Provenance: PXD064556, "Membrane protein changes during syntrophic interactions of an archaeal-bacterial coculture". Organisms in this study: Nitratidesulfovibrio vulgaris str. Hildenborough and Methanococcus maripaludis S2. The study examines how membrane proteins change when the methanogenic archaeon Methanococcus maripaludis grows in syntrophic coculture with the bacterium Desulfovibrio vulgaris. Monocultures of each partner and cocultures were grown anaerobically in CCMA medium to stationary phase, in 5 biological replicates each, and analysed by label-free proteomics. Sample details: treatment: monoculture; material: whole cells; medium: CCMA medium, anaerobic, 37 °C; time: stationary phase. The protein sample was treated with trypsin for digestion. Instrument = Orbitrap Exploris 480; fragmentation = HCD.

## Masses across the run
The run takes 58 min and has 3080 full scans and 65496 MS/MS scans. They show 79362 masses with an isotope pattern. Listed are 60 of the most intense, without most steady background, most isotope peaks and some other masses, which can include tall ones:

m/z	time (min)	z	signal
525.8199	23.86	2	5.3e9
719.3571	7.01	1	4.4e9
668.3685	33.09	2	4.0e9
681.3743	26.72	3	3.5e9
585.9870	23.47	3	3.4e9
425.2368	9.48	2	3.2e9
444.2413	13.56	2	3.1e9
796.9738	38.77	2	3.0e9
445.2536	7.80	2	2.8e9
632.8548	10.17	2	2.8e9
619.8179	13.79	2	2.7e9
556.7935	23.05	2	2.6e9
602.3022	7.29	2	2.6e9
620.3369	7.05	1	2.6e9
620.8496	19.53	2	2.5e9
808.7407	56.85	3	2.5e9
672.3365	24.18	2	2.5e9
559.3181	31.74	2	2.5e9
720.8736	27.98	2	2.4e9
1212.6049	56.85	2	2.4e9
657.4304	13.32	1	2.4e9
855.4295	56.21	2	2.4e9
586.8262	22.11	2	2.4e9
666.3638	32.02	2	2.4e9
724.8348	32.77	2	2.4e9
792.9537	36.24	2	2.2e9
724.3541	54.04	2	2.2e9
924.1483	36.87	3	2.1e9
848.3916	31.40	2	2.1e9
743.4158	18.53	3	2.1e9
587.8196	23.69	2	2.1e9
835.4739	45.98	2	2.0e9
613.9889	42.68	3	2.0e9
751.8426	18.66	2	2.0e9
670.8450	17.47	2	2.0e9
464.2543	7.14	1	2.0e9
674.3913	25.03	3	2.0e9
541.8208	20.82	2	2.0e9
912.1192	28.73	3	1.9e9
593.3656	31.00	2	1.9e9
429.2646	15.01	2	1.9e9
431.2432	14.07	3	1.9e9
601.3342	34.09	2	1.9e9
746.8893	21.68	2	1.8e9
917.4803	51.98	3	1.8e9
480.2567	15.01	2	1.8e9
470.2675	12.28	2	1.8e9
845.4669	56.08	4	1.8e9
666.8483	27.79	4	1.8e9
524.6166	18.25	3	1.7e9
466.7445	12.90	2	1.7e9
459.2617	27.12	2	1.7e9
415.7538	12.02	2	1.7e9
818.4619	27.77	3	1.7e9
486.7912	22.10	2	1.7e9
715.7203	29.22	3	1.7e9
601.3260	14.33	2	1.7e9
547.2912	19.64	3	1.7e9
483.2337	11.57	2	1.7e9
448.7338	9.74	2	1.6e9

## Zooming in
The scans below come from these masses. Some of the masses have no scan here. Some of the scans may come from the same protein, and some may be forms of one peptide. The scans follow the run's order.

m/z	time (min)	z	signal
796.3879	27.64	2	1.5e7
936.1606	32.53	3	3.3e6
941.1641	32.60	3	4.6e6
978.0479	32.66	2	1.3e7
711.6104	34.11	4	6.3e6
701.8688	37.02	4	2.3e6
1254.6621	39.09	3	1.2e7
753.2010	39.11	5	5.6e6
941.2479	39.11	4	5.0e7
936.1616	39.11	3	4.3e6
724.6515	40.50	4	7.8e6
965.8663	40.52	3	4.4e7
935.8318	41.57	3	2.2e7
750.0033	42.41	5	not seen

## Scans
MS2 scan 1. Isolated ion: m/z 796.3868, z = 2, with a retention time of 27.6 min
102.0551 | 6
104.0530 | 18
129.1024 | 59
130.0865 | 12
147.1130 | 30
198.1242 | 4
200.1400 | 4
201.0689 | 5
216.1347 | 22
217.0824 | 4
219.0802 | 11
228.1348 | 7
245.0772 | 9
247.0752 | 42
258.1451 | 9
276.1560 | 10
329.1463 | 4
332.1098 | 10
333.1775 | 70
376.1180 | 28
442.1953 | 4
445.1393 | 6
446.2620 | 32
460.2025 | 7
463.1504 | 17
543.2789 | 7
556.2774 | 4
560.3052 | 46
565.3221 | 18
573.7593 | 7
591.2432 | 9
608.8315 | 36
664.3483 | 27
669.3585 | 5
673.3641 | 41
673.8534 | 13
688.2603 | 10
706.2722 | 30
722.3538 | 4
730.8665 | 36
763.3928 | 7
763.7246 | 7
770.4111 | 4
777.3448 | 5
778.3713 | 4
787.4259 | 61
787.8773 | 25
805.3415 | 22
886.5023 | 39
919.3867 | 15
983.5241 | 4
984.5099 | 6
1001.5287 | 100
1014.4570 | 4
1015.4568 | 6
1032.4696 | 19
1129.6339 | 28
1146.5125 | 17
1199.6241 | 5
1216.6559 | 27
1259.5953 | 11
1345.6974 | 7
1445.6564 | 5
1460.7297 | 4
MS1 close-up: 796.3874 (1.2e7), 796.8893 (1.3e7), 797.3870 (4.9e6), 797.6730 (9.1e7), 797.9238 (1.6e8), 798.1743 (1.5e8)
Matched peaks: y1 = 147.1130, y2 = 276.1560, y3 = 333.1775, y4 = 446.2620, y5 = 560.3052, y7 = 787.4259, y8 = 886.5023, y9 = 1001.5287, y10 = 1129.6339, y11 = 1216.6559, y11²⁺ = 608.8315, y12 = 1345.6974, y13 = 1460.7297, y13²⁺ = 730.8665, b2 = 247.0752, b3 = 376.1180, b4 = 463.1504, b5 = 591.2432, b6 = 706.2722, b7 = 805.3415, b8 = 919.3867, b9 = 1032.4696, b10 = 1146.5125, b10²⁺ = 573.7593, b11 = 1259.5953, b13 = 1445.6564, y1-H2O = 129.1024, y1-NH3 = 130.0865, y2-H2O = 258.1451, y5-NH3 = 543.2789, y7-NH3 = 770.4111, y9-H2O = 983.5241, y9-NH3 = 984.5099, y11-NH3 = 1199.6241, y12-H2O²⁺ = 664.3483, y13-NH3²⁺ = 722.3538, b4-H2O = 445.1393, b6-H2O = 688.2603, b9-H2O = 1014.4570, a2 = 219.0802, a7 = 777.3448, parent-NH3²⁺ = 787.8773, internal SK-H2O = 198.1242, internal NI-CO = 200.1400, internal SK = 216.1347, internal ES = 217.0824, internal NI = 228.1348, internal DE = 245.0772, internal DVN = 329.1463, internal DES = 332.1098, internal DESK = 460.2025, Imm-E = 102.0551, Imm-M = 104.0530
Peptide matches:
#1 MDESKDVNINIGEK, confident
From: S-layer protein (slp, Q6M088)

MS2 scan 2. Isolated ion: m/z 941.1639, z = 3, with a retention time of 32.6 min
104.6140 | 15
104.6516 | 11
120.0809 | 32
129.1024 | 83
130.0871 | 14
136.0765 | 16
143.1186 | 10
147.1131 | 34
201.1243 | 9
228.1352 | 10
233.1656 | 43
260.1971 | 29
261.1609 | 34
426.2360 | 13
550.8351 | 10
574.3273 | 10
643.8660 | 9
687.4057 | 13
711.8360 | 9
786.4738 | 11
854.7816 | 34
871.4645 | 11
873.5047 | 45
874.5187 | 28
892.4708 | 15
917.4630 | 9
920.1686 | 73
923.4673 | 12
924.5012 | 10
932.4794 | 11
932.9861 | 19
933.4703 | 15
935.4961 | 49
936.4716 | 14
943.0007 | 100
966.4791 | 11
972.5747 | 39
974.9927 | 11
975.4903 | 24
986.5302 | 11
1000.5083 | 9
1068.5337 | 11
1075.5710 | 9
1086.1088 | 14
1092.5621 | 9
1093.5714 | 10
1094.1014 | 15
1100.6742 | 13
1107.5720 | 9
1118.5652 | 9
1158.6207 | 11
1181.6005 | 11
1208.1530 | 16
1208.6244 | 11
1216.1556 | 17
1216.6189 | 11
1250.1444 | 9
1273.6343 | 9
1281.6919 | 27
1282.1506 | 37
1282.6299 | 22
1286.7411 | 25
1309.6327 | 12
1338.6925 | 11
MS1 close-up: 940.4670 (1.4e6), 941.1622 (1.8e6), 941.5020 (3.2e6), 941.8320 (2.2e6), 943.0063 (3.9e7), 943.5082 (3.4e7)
Matched peaks: y1 = 147.1131, y2 = 260.1971, y5 = 574.3273, y6 = 687.4057, y7 = 786.4738, y8 = 873.5047, y9 = 972.5747, y10 = 1100.6742, y10²⁺ = 550.8351, y12 = 1286.7411, y12²⁺ = 643.8660, b2 = 261.1609, b12²⁺ = 711.8360, b17²⁺ = 974.9927, b21²⁺ = 1181.6005, y1-H2O = 129.1024, y1-NH3 = 130.0871, b17-NH3²⁺ = 966.4791, b22-NH3²⁺ = 1208.6244, a2 = 233.1656, parent-NH3³⁺ = 935.4961, Imm-F = 120.0809, b17²⁺ M+1 = 975.4903
Peptide matches:
#1 FLM(ox)DESKDVNINIGEKVSVLNAEIK, confident
From: S-layer protein (slp, Q6M088)

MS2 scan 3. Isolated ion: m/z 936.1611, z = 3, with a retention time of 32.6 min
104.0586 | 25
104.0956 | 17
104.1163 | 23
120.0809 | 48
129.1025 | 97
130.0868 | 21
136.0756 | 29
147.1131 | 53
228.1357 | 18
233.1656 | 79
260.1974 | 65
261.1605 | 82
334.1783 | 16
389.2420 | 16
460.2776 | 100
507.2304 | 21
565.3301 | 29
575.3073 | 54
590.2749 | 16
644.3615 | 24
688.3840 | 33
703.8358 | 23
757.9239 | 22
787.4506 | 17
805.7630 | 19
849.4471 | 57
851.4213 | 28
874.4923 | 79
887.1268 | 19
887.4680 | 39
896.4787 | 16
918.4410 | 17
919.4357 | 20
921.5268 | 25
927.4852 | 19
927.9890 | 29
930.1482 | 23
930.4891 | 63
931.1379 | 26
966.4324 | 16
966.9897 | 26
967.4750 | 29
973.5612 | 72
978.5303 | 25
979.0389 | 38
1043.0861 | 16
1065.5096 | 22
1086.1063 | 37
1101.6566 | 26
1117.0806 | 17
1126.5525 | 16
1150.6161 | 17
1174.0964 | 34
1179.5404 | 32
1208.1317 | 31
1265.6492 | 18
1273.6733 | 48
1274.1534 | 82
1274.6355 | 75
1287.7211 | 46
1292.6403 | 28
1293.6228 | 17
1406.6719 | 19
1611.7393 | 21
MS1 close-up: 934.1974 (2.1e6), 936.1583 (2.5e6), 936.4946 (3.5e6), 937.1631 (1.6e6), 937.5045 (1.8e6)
Relative to scan 2, this peptide measures about 15.01 Da lighter. The peaks in common include that scan's b2, y1 and y2. Shifted by that mass, divided by the ion's charge: that scan's b21²⁺ to 1174.0964.
Matched peaks: y1 = 147.1131, y2 = 260.1974, y3 = 389.2420, y4 = 460.2776, y5 = 575.3073, y6 = 688.3840, y7 = 787.4506, y8 = 874.4923, y9 = 973.5612, y10 = 1101.6566, y12 = 1287.7211, y12²⁺ = 644.3615, y14²⁺ = 757.9239, y18²⁺ = 978.5303, y20²⁺ = 1086.1063, y21²⁺ = 1150.6161, y22²⁺ = 1208.1317, y22³⁺ = 805.7630, y23²⁺ = 1273.6733, y23³⁺ = 849.4471, b2 = 261.1605, b4 = 507.2304, b8 = 966.4324, b9 = 1065.5096, b10 = 1179.5404, b10²⁺ = 590.2749, b11 = 1292.6403, b12 = 1406.6719, b12²⁺ = 703.8358, b17²⁺ = 966.9897, b21²⁺ = 1174.0964, b23²⁺ = 1274.1534, y1-H2O = 129.1025, y1-NH3 = 130.0868, a2 = 233.1656, parent-H2O³⁺ = 930.1482, parent-NH3³⁺ = 930.4891, internal NI = 228.1357, Imm-F = 120.0809, y18²⁺ M+1 = 979.0389
Peptide matches:
#1 FLMDESKDVNINIGEKVSVLN(deam)AEIK, confident
From: S-layer protein (slp, Q6M088)

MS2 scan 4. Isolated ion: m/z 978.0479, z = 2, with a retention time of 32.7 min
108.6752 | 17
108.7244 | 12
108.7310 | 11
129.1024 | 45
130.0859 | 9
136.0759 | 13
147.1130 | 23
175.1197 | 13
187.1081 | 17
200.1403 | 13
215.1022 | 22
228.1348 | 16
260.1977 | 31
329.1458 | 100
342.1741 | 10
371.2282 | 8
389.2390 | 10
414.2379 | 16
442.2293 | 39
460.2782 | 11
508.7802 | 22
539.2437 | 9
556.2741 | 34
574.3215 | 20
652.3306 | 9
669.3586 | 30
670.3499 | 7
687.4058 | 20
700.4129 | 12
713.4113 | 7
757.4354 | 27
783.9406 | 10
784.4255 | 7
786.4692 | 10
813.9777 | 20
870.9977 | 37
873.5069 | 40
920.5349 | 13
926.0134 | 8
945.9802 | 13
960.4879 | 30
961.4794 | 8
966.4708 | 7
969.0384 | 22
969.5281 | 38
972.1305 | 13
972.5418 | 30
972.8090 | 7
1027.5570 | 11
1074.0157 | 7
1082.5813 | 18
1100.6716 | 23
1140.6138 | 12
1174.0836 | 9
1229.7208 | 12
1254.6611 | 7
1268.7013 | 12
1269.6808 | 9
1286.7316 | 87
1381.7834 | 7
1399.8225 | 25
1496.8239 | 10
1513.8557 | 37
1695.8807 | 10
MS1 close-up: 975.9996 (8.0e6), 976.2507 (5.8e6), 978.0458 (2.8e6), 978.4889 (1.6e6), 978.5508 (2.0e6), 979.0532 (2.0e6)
Compared with scan 3, the neutral mass is about 851.38 Da lighter. Recurring here: scan 3's y1, y2, y3 and y4.
Matched peaks: y1 = 147.1130, y2 = 260.1977, y3 = 389.2390, y4 = 460.2782, y5 = 574.3215, y6 = 687.4058, y7 = 786.4692, y8 = 873.5069, y10 = 1100.6716, y11 = 1229.7208, y12 = 1286.7316, y13 = 1399.8225, y13²⁺ = 700.4129, y14 = 1513.8557, y14²⁺ = 757.4354, y15²⁺ = 813.9777, y16²⁺ = 870.9977, y17²⁺ = 920.5349, b2 = 215.1022, b3 = 329.1458, b4 = 442.2293, b5 = 556.2741, b6 = 669.3586, b10 = 1082.5813, b12 = 1268.7013, b13 = 1381.7834, b16 = 1695.8807, y1-H2O = 129.1024, y1-NH3 = 130.0859, y3-H2O = 371.2282, y14-NH3 = 1496.8239, b5-NH3 = 539.2437, b6-NH3 = 652.3306, a2 = 187.1081, a4 = 414.2379, parent-H2O²⁺ = 969.0384, parent-NH3²⁺ = 969.5281, internal NI-CO = 200.1403, internal NI = 228.1348
Peptide matches:
#1 DVNINIGEKVSVLNAEIK, confident
From: S-layer protein (slp, Q6M088)

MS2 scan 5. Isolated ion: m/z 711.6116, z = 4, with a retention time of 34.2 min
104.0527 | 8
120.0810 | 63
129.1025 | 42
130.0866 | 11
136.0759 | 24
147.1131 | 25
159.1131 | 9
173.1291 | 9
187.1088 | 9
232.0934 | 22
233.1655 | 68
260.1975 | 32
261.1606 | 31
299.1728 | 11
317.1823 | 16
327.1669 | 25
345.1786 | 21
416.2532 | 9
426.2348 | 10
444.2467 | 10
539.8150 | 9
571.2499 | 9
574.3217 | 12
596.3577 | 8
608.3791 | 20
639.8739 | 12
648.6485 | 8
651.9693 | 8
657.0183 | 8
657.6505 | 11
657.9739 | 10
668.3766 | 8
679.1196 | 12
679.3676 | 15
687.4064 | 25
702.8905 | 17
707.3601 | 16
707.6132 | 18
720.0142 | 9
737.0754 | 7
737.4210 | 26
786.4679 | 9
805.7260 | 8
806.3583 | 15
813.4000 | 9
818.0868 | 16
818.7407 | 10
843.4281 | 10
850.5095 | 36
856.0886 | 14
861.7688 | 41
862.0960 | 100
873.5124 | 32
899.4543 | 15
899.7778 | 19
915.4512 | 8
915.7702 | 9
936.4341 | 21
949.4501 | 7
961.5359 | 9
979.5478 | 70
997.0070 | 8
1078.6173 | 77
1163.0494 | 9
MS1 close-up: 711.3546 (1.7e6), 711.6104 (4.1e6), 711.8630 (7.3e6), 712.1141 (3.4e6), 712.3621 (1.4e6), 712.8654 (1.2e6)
Matched peaks: y1 = 147.1131, y2 = 260.1975, y5 = 574.3217, y6 = 687.4064, y7 = 786.4679, y8 = 873.5124, y18²⁺ = 997.0070, y22³⁺ = 818.0868, y23³⁺ = 861.7688, y24³⁺ = 899.4543, b2 = 261.1606, b16²⁺ = 936.4341, b17³⁺ = 657.6505, b23³⁺ = 862.0960, b24³⁺ = 899.7778, y1-H2O = 129.1025, y1-NH3 = 130.0866, a2 = 233.1655, parent-NH3⁴⁺ = 707.3601, internal VS-CO = 159.1131, internal VS = 187.1088, internal LNA = 299.1728, internal ESK-H2O = 327.1669, internal ESK = 345.1786, Imm-M = 104.0527, Imm-F = 120.0810, parent-NH3⁴⁺ M+1 = 707.6132
Peptide matches:
#1 FLMDESKDVNINIGEKVSVLNAEIK, carrying a potassium ion in place of a proton (+37.956 Da) at an undetermined site, possible
From: S-layer protein (slp, Q6M088), if the peptide is right

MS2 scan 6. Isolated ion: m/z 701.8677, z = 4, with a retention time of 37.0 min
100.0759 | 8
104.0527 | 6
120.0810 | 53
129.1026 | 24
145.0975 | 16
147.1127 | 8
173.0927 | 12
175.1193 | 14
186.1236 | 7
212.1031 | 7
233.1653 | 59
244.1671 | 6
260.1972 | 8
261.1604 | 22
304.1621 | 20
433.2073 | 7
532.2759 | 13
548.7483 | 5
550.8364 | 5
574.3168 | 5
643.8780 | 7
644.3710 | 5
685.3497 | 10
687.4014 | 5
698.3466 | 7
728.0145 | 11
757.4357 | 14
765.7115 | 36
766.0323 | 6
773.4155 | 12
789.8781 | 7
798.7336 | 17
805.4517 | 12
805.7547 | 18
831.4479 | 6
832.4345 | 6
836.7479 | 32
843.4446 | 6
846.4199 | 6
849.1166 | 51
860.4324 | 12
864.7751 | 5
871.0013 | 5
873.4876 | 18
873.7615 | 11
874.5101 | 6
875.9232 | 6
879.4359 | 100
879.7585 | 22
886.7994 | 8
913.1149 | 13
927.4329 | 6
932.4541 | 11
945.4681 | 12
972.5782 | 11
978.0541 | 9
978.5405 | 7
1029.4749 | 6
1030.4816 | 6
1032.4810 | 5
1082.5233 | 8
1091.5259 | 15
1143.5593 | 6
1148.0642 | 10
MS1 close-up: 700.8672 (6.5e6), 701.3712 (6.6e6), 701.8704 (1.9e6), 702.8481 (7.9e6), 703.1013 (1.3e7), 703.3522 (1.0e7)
Matched peaks: none made
Peptide matches: no reliable match

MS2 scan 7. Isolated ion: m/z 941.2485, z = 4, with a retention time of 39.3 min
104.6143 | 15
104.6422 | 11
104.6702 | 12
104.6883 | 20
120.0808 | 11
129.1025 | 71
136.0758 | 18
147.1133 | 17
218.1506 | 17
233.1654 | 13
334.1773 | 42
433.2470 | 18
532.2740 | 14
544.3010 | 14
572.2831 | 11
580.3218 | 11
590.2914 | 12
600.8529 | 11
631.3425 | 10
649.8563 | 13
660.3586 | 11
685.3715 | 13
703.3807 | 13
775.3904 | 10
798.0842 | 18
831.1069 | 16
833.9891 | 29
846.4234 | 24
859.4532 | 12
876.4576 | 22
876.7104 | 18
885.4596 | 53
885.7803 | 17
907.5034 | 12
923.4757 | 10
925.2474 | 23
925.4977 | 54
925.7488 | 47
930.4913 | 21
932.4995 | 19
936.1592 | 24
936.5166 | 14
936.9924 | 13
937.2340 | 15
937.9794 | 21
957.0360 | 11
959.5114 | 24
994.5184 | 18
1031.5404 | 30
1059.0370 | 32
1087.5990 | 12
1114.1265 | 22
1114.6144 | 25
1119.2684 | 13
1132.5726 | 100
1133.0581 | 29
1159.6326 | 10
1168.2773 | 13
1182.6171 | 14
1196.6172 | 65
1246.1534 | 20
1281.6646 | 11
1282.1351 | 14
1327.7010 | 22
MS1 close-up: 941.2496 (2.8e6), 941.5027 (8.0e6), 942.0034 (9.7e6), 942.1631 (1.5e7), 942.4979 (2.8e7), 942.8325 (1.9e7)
Matched peaks: y1 = 147.1133, y2 = 218.1506, y6 = 660.3586, y7 = 775.3904, y8 = 846.4234, y9 = 959.5114, y10 = 1087.5990, y10²⁺ = 544.3010, y11²⁺ = 600.8529, y17²⁺ = 907.5034, y18²⁺ = 957.0360, y21²⁺ = 1114.1265, b23²⁺ = 1281.6646, y1-H2O = 129.1025, b19-H2O²⁺ = 1059.0370, a2 = 233.1654, parent-CH4SO⁴⁺ = 925.2474, parent-NH3⁴⁺ = 936.9924, Imm-F = 120.0808, parent-CH4SO⁴⁺ M+1 = 925.4977, parent-CH4SO⁴⁺ M+2 = 925.7488
Peptide matches:
#1 FLM(ox)DESKDVNINIGEKVSVLNAEIKLADIEAEAK, probable
From: S-layer protein (slp, Q6M088)
Apparently also in the isolation window: AVYVKFEISQELEEKTAEVVANAEK [z=3] - b3 = 334.1773, b4 = 433.2470, y5 = 532.2740, y6 = 631.3425, y8 = 859.4532, y9 = 930.4913, y10 = 1031.5404, y11 = 1159.6326

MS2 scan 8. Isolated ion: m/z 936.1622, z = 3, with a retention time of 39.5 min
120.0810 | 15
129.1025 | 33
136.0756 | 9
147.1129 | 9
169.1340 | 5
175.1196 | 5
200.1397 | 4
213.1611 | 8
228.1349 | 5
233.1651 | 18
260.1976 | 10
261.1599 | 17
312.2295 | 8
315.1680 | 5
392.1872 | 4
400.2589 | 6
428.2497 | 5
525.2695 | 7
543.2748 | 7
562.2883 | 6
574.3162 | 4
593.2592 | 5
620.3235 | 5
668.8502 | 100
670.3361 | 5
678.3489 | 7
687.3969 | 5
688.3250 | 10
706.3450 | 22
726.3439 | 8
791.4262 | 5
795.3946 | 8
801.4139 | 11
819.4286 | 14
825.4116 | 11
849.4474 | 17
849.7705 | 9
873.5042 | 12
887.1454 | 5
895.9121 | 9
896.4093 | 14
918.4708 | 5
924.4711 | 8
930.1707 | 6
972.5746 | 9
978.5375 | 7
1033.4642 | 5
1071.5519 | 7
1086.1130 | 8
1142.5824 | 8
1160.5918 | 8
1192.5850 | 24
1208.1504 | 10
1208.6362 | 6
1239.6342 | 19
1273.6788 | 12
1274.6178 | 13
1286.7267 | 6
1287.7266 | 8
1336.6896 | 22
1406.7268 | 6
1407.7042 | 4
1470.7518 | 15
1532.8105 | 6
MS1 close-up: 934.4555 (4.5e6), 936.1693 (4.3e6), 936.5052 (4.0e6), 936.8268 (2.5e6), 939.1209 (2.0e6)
Matched peaks: y1 = 147.1129, y2 = 260.1976, y5 = 574.3162, y6 = 687.3969, y8 = 873.5042, y9 = 972.5746, y12 = 1286.7267, y18²⁺ = 978.5375, y20²⁺ = 1086.1130, y22²⁺ = 1208.1504, y23²⁺ = 1273.6788, b2 = 261.1599, y1-H2O = 129.1025, y8-H2O²⁺ = 428.2497, b11-H2O = 1274.6178, a2 = 233.1651, parent-H2O³⁺ = 930.1707, internal GEK = 315.1680, Imm-F = 120.0810, y12 M+1 = 1287.7266
Peptide matches:
#1 FLMDESKDVNIN(deam)IGEKVSVLNAEIK, possible
#2 FLMDESKDVN(deam)INIGEKVSVLNAEIK, unlikely
From: S-layer protein (slp, Q6M088)

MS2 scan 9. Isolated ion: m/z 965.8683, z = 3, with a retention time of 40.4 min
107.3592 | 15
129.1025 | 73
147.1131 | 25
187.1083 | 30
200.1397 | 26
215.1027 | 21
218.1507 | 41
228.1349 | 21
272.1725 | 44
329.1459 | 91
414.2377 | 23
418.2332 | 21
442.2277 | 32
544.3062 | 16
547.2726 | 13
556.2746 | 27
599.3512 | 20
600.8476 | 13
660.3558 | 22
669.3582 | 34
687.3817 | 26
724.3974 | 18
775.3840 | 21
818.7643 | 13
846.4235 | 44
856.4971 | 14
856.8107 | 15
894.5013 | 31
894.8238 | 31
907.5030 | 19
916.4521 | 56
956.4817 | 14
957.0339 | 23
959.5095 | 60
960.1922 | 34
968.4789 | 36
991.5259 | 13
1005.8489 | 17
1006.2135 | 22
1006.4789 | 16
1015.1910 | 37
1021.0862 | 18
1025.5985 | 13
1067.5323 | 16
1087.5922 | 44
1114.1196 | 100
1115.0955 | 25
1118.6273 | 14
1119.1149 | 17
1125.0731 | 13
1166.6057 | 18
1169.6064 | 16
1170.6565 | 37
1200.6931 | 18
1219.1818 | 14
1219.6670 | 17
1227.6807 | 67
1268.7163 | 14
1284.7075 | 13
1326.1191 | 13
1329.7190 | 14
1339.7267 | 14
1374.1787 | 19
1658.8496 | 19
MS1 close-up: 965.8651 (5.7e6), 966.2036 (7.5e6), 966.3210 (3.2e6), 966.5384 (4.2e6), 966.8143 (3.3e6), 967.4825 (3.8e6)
Against scan 4, the neutral mass is about 940.50 Da heavier. Shared peaks include scan 4's b2, b3, b4, b5, b6 and y1. Shifted by that mass, divided by the ion's charge: scan 4's y2 to 1200.6931 (y11 here), y3 to 1329.7190 (y12 here), y13²⁺ to 1170.6565 (y22²⁺ here), y14²⁺ to 1227.6807 (y23²⁺ here).
Matched peaks: y1 = 147.1131, y2 = 218.1507, y4 = 418.2332, y5 = 547.2726, y6 = 660.3558, y7 = 775.3840, y8 = 846.4235, y9 = 959.5095, y10 = 1087.5922, y10²⁺ = 544.3062, y11 = 1200.6931, y11²⁺ = 600.8476, y12 = 1329.7190, y17²⁺ = 907.5030, y18²⁺ = 957.0339, y19²⁺ = 1021.0862, y21²⁺ = 1114.1196, y22²⁺ = 1170.6565, y23²⁺ = 1227.6807, y25³⁺ = 894.5013, b2 = 215.1027, b3 = 329.1459, b4 = 442.2277, b5 = 556.2746, b6 = 669.3582, b11 = 1169.6064, b19²⁺ = 1025.5985, b21²⁺ = 1118.6273, b25²⁺ = 1339.7267, y1-H2O = 129.1025, y2-H2O = 200.1397, y23-NH3²⁺ = 1219.1818, a2 = 187.1083, a4 = 414.2377, parent-NH3³⁺ = 960.1922, internal NI = 228.1349
Peptide matches:
#1 DVNINIGEKVSVLNAEIKLADIEAEAK, confident
From: S-layer protein (slp, Q6M088)

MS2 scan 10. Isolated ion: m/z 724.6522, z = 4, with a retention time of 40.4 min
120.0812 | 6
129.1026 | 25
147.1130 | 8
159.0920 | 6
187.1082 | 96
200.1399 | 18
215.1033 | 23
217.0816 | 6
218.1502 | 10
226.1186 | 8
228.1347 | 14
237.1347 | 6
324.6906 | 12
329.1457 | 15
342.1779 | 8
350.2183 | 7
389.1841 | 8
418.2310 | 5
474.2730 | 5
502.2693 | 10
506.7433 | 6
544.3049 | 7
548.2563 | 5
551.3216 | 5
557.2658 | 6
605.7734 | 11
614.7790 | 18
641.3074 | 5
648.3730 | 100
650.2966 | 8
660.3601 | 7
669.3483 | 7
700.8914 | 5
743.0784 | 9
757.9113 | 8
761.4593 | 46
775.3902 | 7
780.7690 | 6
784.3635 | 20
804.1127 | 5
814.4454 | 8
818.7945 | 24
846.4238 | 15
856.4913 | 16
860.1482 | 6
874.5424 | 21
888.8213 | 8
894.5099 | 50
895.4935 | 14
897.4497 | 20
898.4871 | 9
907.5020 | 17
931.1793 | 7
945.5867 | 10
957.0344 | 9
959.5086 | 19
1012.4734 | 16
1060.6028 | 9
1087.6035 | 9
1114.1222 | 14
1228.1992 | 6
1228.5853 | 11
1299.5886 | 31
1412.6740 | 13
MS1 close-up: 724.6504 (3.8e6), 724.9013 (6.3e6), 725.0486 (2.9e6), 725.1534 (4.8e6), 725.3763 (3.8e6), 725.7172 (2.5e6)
Same neutral mass as scan 9, at another charge and at about the same time. Recurring here: that scan's y8, y9, y10, y10²⁺, y17²⁺, y18²⁺, y21²⁺ and y25³⁺.
Matched peaks: y1 = 147.1130, y2 = 218.1502, y4 = 418.2310, y6 = 660.3601, y7 = 775.3902, y8 = 846.4238, y9 = 959.5086, y10 = 1087.6035, y10²⁺ = 544.3049, y13²⁺ = 700.8914, y14²⁺ = 757.9113, y15²⁺ = 814.4454, y17²⁺ = 907.5020, y18²⁺ = 957.0344, y21²⁺ = 1114.1222, y21³⁺ = 743.0784, y22³⁺ = 780.7690, y23³⁺ = 818.7945, y24³⁺ = 856.4913, y25³⁺ = 894.5099, b2 = 215.1033, b3 = 329.1457, b6 = 669.3483, y1-H2O = 129.1026, y2-H2O = 200.1399, y17-H2O²⁺ = 898.4871, a2 = 187.1082, internal NI = 228.1347, internal NIN = 342.1779
Peptide matches:
#1 DVNINIGEKVSVLNAEIKLADIEAEAK, confident
From: S-layer protein (slp, Q6M088)
Apparently also in the isolation window: VHLFGDDIDTDAIIPGAYLK [z=3] - b2 = 237.1347, b3 = 350.2183, y5 = 551.3216, y6 = 648.3730, y7 = 761.4593, b7 = 784.3635, y8 = 874.5424, b8 = 897.4497, b9 = 1012.4734, y10 = 1060.6028, b12 = 1299.5886, b13 = 1412.6740

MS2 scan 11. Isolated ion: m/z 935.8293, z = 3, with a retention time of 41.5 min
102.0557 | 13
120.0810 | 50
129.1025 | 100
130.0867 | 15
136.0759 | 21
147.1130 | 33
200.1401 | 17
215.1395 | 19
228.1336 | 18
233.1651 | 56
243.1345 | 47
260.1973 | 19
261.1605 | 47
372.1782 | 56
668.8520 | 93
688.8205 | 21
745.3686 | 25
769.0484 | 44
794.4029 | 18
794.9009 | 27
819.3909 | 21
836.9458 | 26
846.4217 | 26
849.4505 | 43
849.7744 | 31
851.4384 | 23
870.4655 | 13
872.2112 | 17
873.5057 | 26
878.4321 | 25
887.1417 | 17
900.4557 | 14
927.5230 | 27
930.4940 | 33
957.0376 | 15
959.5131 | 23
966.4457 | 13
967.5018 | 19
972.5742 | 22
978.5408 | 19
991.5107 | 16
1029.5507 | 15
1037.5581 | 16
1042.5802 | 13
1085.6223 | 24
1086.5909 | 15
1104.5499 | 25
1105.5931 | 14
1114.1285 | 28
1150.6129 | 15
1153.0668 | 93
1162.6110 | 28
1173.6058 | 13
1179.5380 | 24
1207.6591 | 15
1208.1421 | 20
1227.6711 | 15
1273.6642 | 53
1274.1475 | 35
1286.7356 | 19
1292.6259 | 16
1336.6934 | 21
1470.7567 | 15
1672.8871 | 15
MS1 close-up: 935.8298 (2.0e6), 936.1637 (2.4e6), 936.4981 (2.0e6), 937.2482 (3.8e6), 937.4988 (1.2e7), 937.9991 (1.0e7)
Relative to scan 3, the neutral mass is about 1.00 Da lighter. The peaks in common include that scan's b2, b10, b11, y1 and y2. Shifted by that mass, divided by the ion's charge: that scan's b21²⁺ to 1173.6058, y8 to 873.5057, y9 to 972.5742, y12 to 1286.7356.
Matched peaks: y1 = 147.1130, y2 = 260.1973, y8 = 873.5057, y9 = 972.5742, y12 = 1286.7356, b2 = 261.1605, b10 = 1179.5380, b11 = 1292.6259, b21²⁺ = 1173.6058, y1-H2O = 129.1025, y1-NH3 = 130.0867, a2 = 233.1651, Imm-E = 102.0557, Imm-F = 120.0810
Peptide matches:
#1 FLMDESKDVNINIGEKVSVLNAEIK, probable
From: S-layer protein (slp, Q6M088)

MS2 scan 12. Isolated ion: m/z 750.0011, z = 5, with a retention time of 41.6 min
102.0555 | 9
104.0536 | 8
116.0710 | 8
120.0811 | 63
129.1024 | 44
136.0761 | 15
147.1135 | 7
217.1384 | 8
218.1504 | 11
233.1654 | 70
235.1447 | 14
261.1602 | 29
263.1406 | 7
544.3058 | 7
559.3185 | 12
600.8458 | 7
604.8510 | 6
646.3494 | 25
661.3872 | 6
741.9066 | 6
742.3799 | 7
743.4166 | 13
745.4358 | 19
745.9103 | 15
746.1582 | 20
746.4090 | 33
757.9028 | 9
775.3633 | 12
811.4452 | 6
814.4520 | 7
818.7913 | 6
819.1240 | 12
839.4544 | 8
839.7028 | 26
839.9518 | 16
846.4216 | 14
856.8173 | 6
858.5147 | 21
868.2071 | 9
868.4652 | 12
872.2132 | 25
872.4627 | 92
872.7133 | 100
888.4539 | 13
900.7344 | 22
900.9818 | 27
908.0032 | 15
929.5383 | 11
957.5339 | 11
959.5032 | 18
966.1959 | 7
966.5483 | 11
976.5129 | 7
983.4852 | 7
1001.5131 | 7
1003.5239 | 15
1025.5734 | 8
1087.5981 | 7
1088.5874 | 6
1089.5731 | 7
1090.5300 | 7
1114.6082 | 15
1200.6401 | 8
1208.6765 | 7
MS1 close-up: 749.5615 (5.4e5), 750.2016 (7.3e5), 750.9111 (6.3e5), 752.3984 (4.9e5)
Compared with scan 7, the neutral mass is about 16.00 Da lighter. Shared peaks include that scan's y1, y2, y8, y9, y10, y10²⁺ and y11²⁺.
Matched peaks: y1 = 147.1135, y2 = 218.1504, y8 = 846.4216, y9 = 959.5032, y10 = 1087.5981, y10²⁺ = 544.3058, y11²⁺ = 600.8458, y14²⁺ = 757.9028, y15²⁺ = 814.4520, y23³⁺ = 818.7913, b2 = 261.1602, b33³⁺ = 1200.6401, y1-H2O = 129.1024, b18-H2O²⁺ = 1001.5131, a2 = 233.1654, parent-H2O⁵⁺ = 746.4090, Imm-E = 102.0555, Imm-M = 104.0536, Imm-F = 120.0811, y23³⁺ M+1 = 819.1240
Peptide matches:
#1 FLMDESKDVNINIGEKVSVLNAEIKLADIEAEAK, probable
From: S-layer protein (slp, Q6M088)

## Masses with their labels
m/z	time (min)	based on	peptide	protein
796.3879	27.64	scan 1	MDESKDVNINIGEK	slp
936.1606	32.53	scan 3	FLMDESKDVNINIGEKVSVLN(deam)AEIK	slp
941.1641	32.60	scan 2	FLM(ox)DESKDVNINIGEKVSVLNAEIK	slp
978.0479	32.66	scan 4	DVNINIGEKVSVLNAEIK	slp
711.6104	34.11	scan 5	FLMDESKDVNINIGEKVSVLNAEIK plus a potassium ion in place of a proton (+37.956 Da), site not determined (only a guess)	slp, if the peptide is right
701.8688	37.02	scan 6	unknown	-
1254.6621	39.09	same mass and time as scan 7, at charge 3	FLM(ox)DESKDVNINIGEKVSVLNAEIKLADIEAEAK	slp
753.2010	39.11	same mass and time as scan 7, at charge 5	FLM(ox)DESKDVNINIGEKVSVLNAEIKLADIEAEAK	slp
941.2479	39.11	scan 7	FLM(ox)DESKDVNINIGEKVSVLNAEIKLADIEAEAK	slp
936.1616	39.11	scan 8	FLMDESKDVNIN(deam)IGEKVSVLNAEIK (site uncertain)	slp
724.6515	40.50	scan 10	DVNINIGEKVSVLNAEIKLADIEAEAK	slp
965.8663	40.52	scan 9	DVNINIGEKVSVLNAEIKLADIEAEAK	slp
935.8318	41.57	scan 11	FLMDESKDVNINIGEKVSVLNAEIK	slp
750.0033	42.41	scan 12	FLMDESKDVNINIGEKVSVLNAEIKLADIEAEAK	slp

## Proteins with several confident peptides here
- Scans 1, 2, 3, 4, 7, 8, 9, 10, 11 and 12: 5 peptides of S-layer protein (slp, Q6M088). These scans cover residues 452-485 of its 575 residues. Scan 5 may belong here too.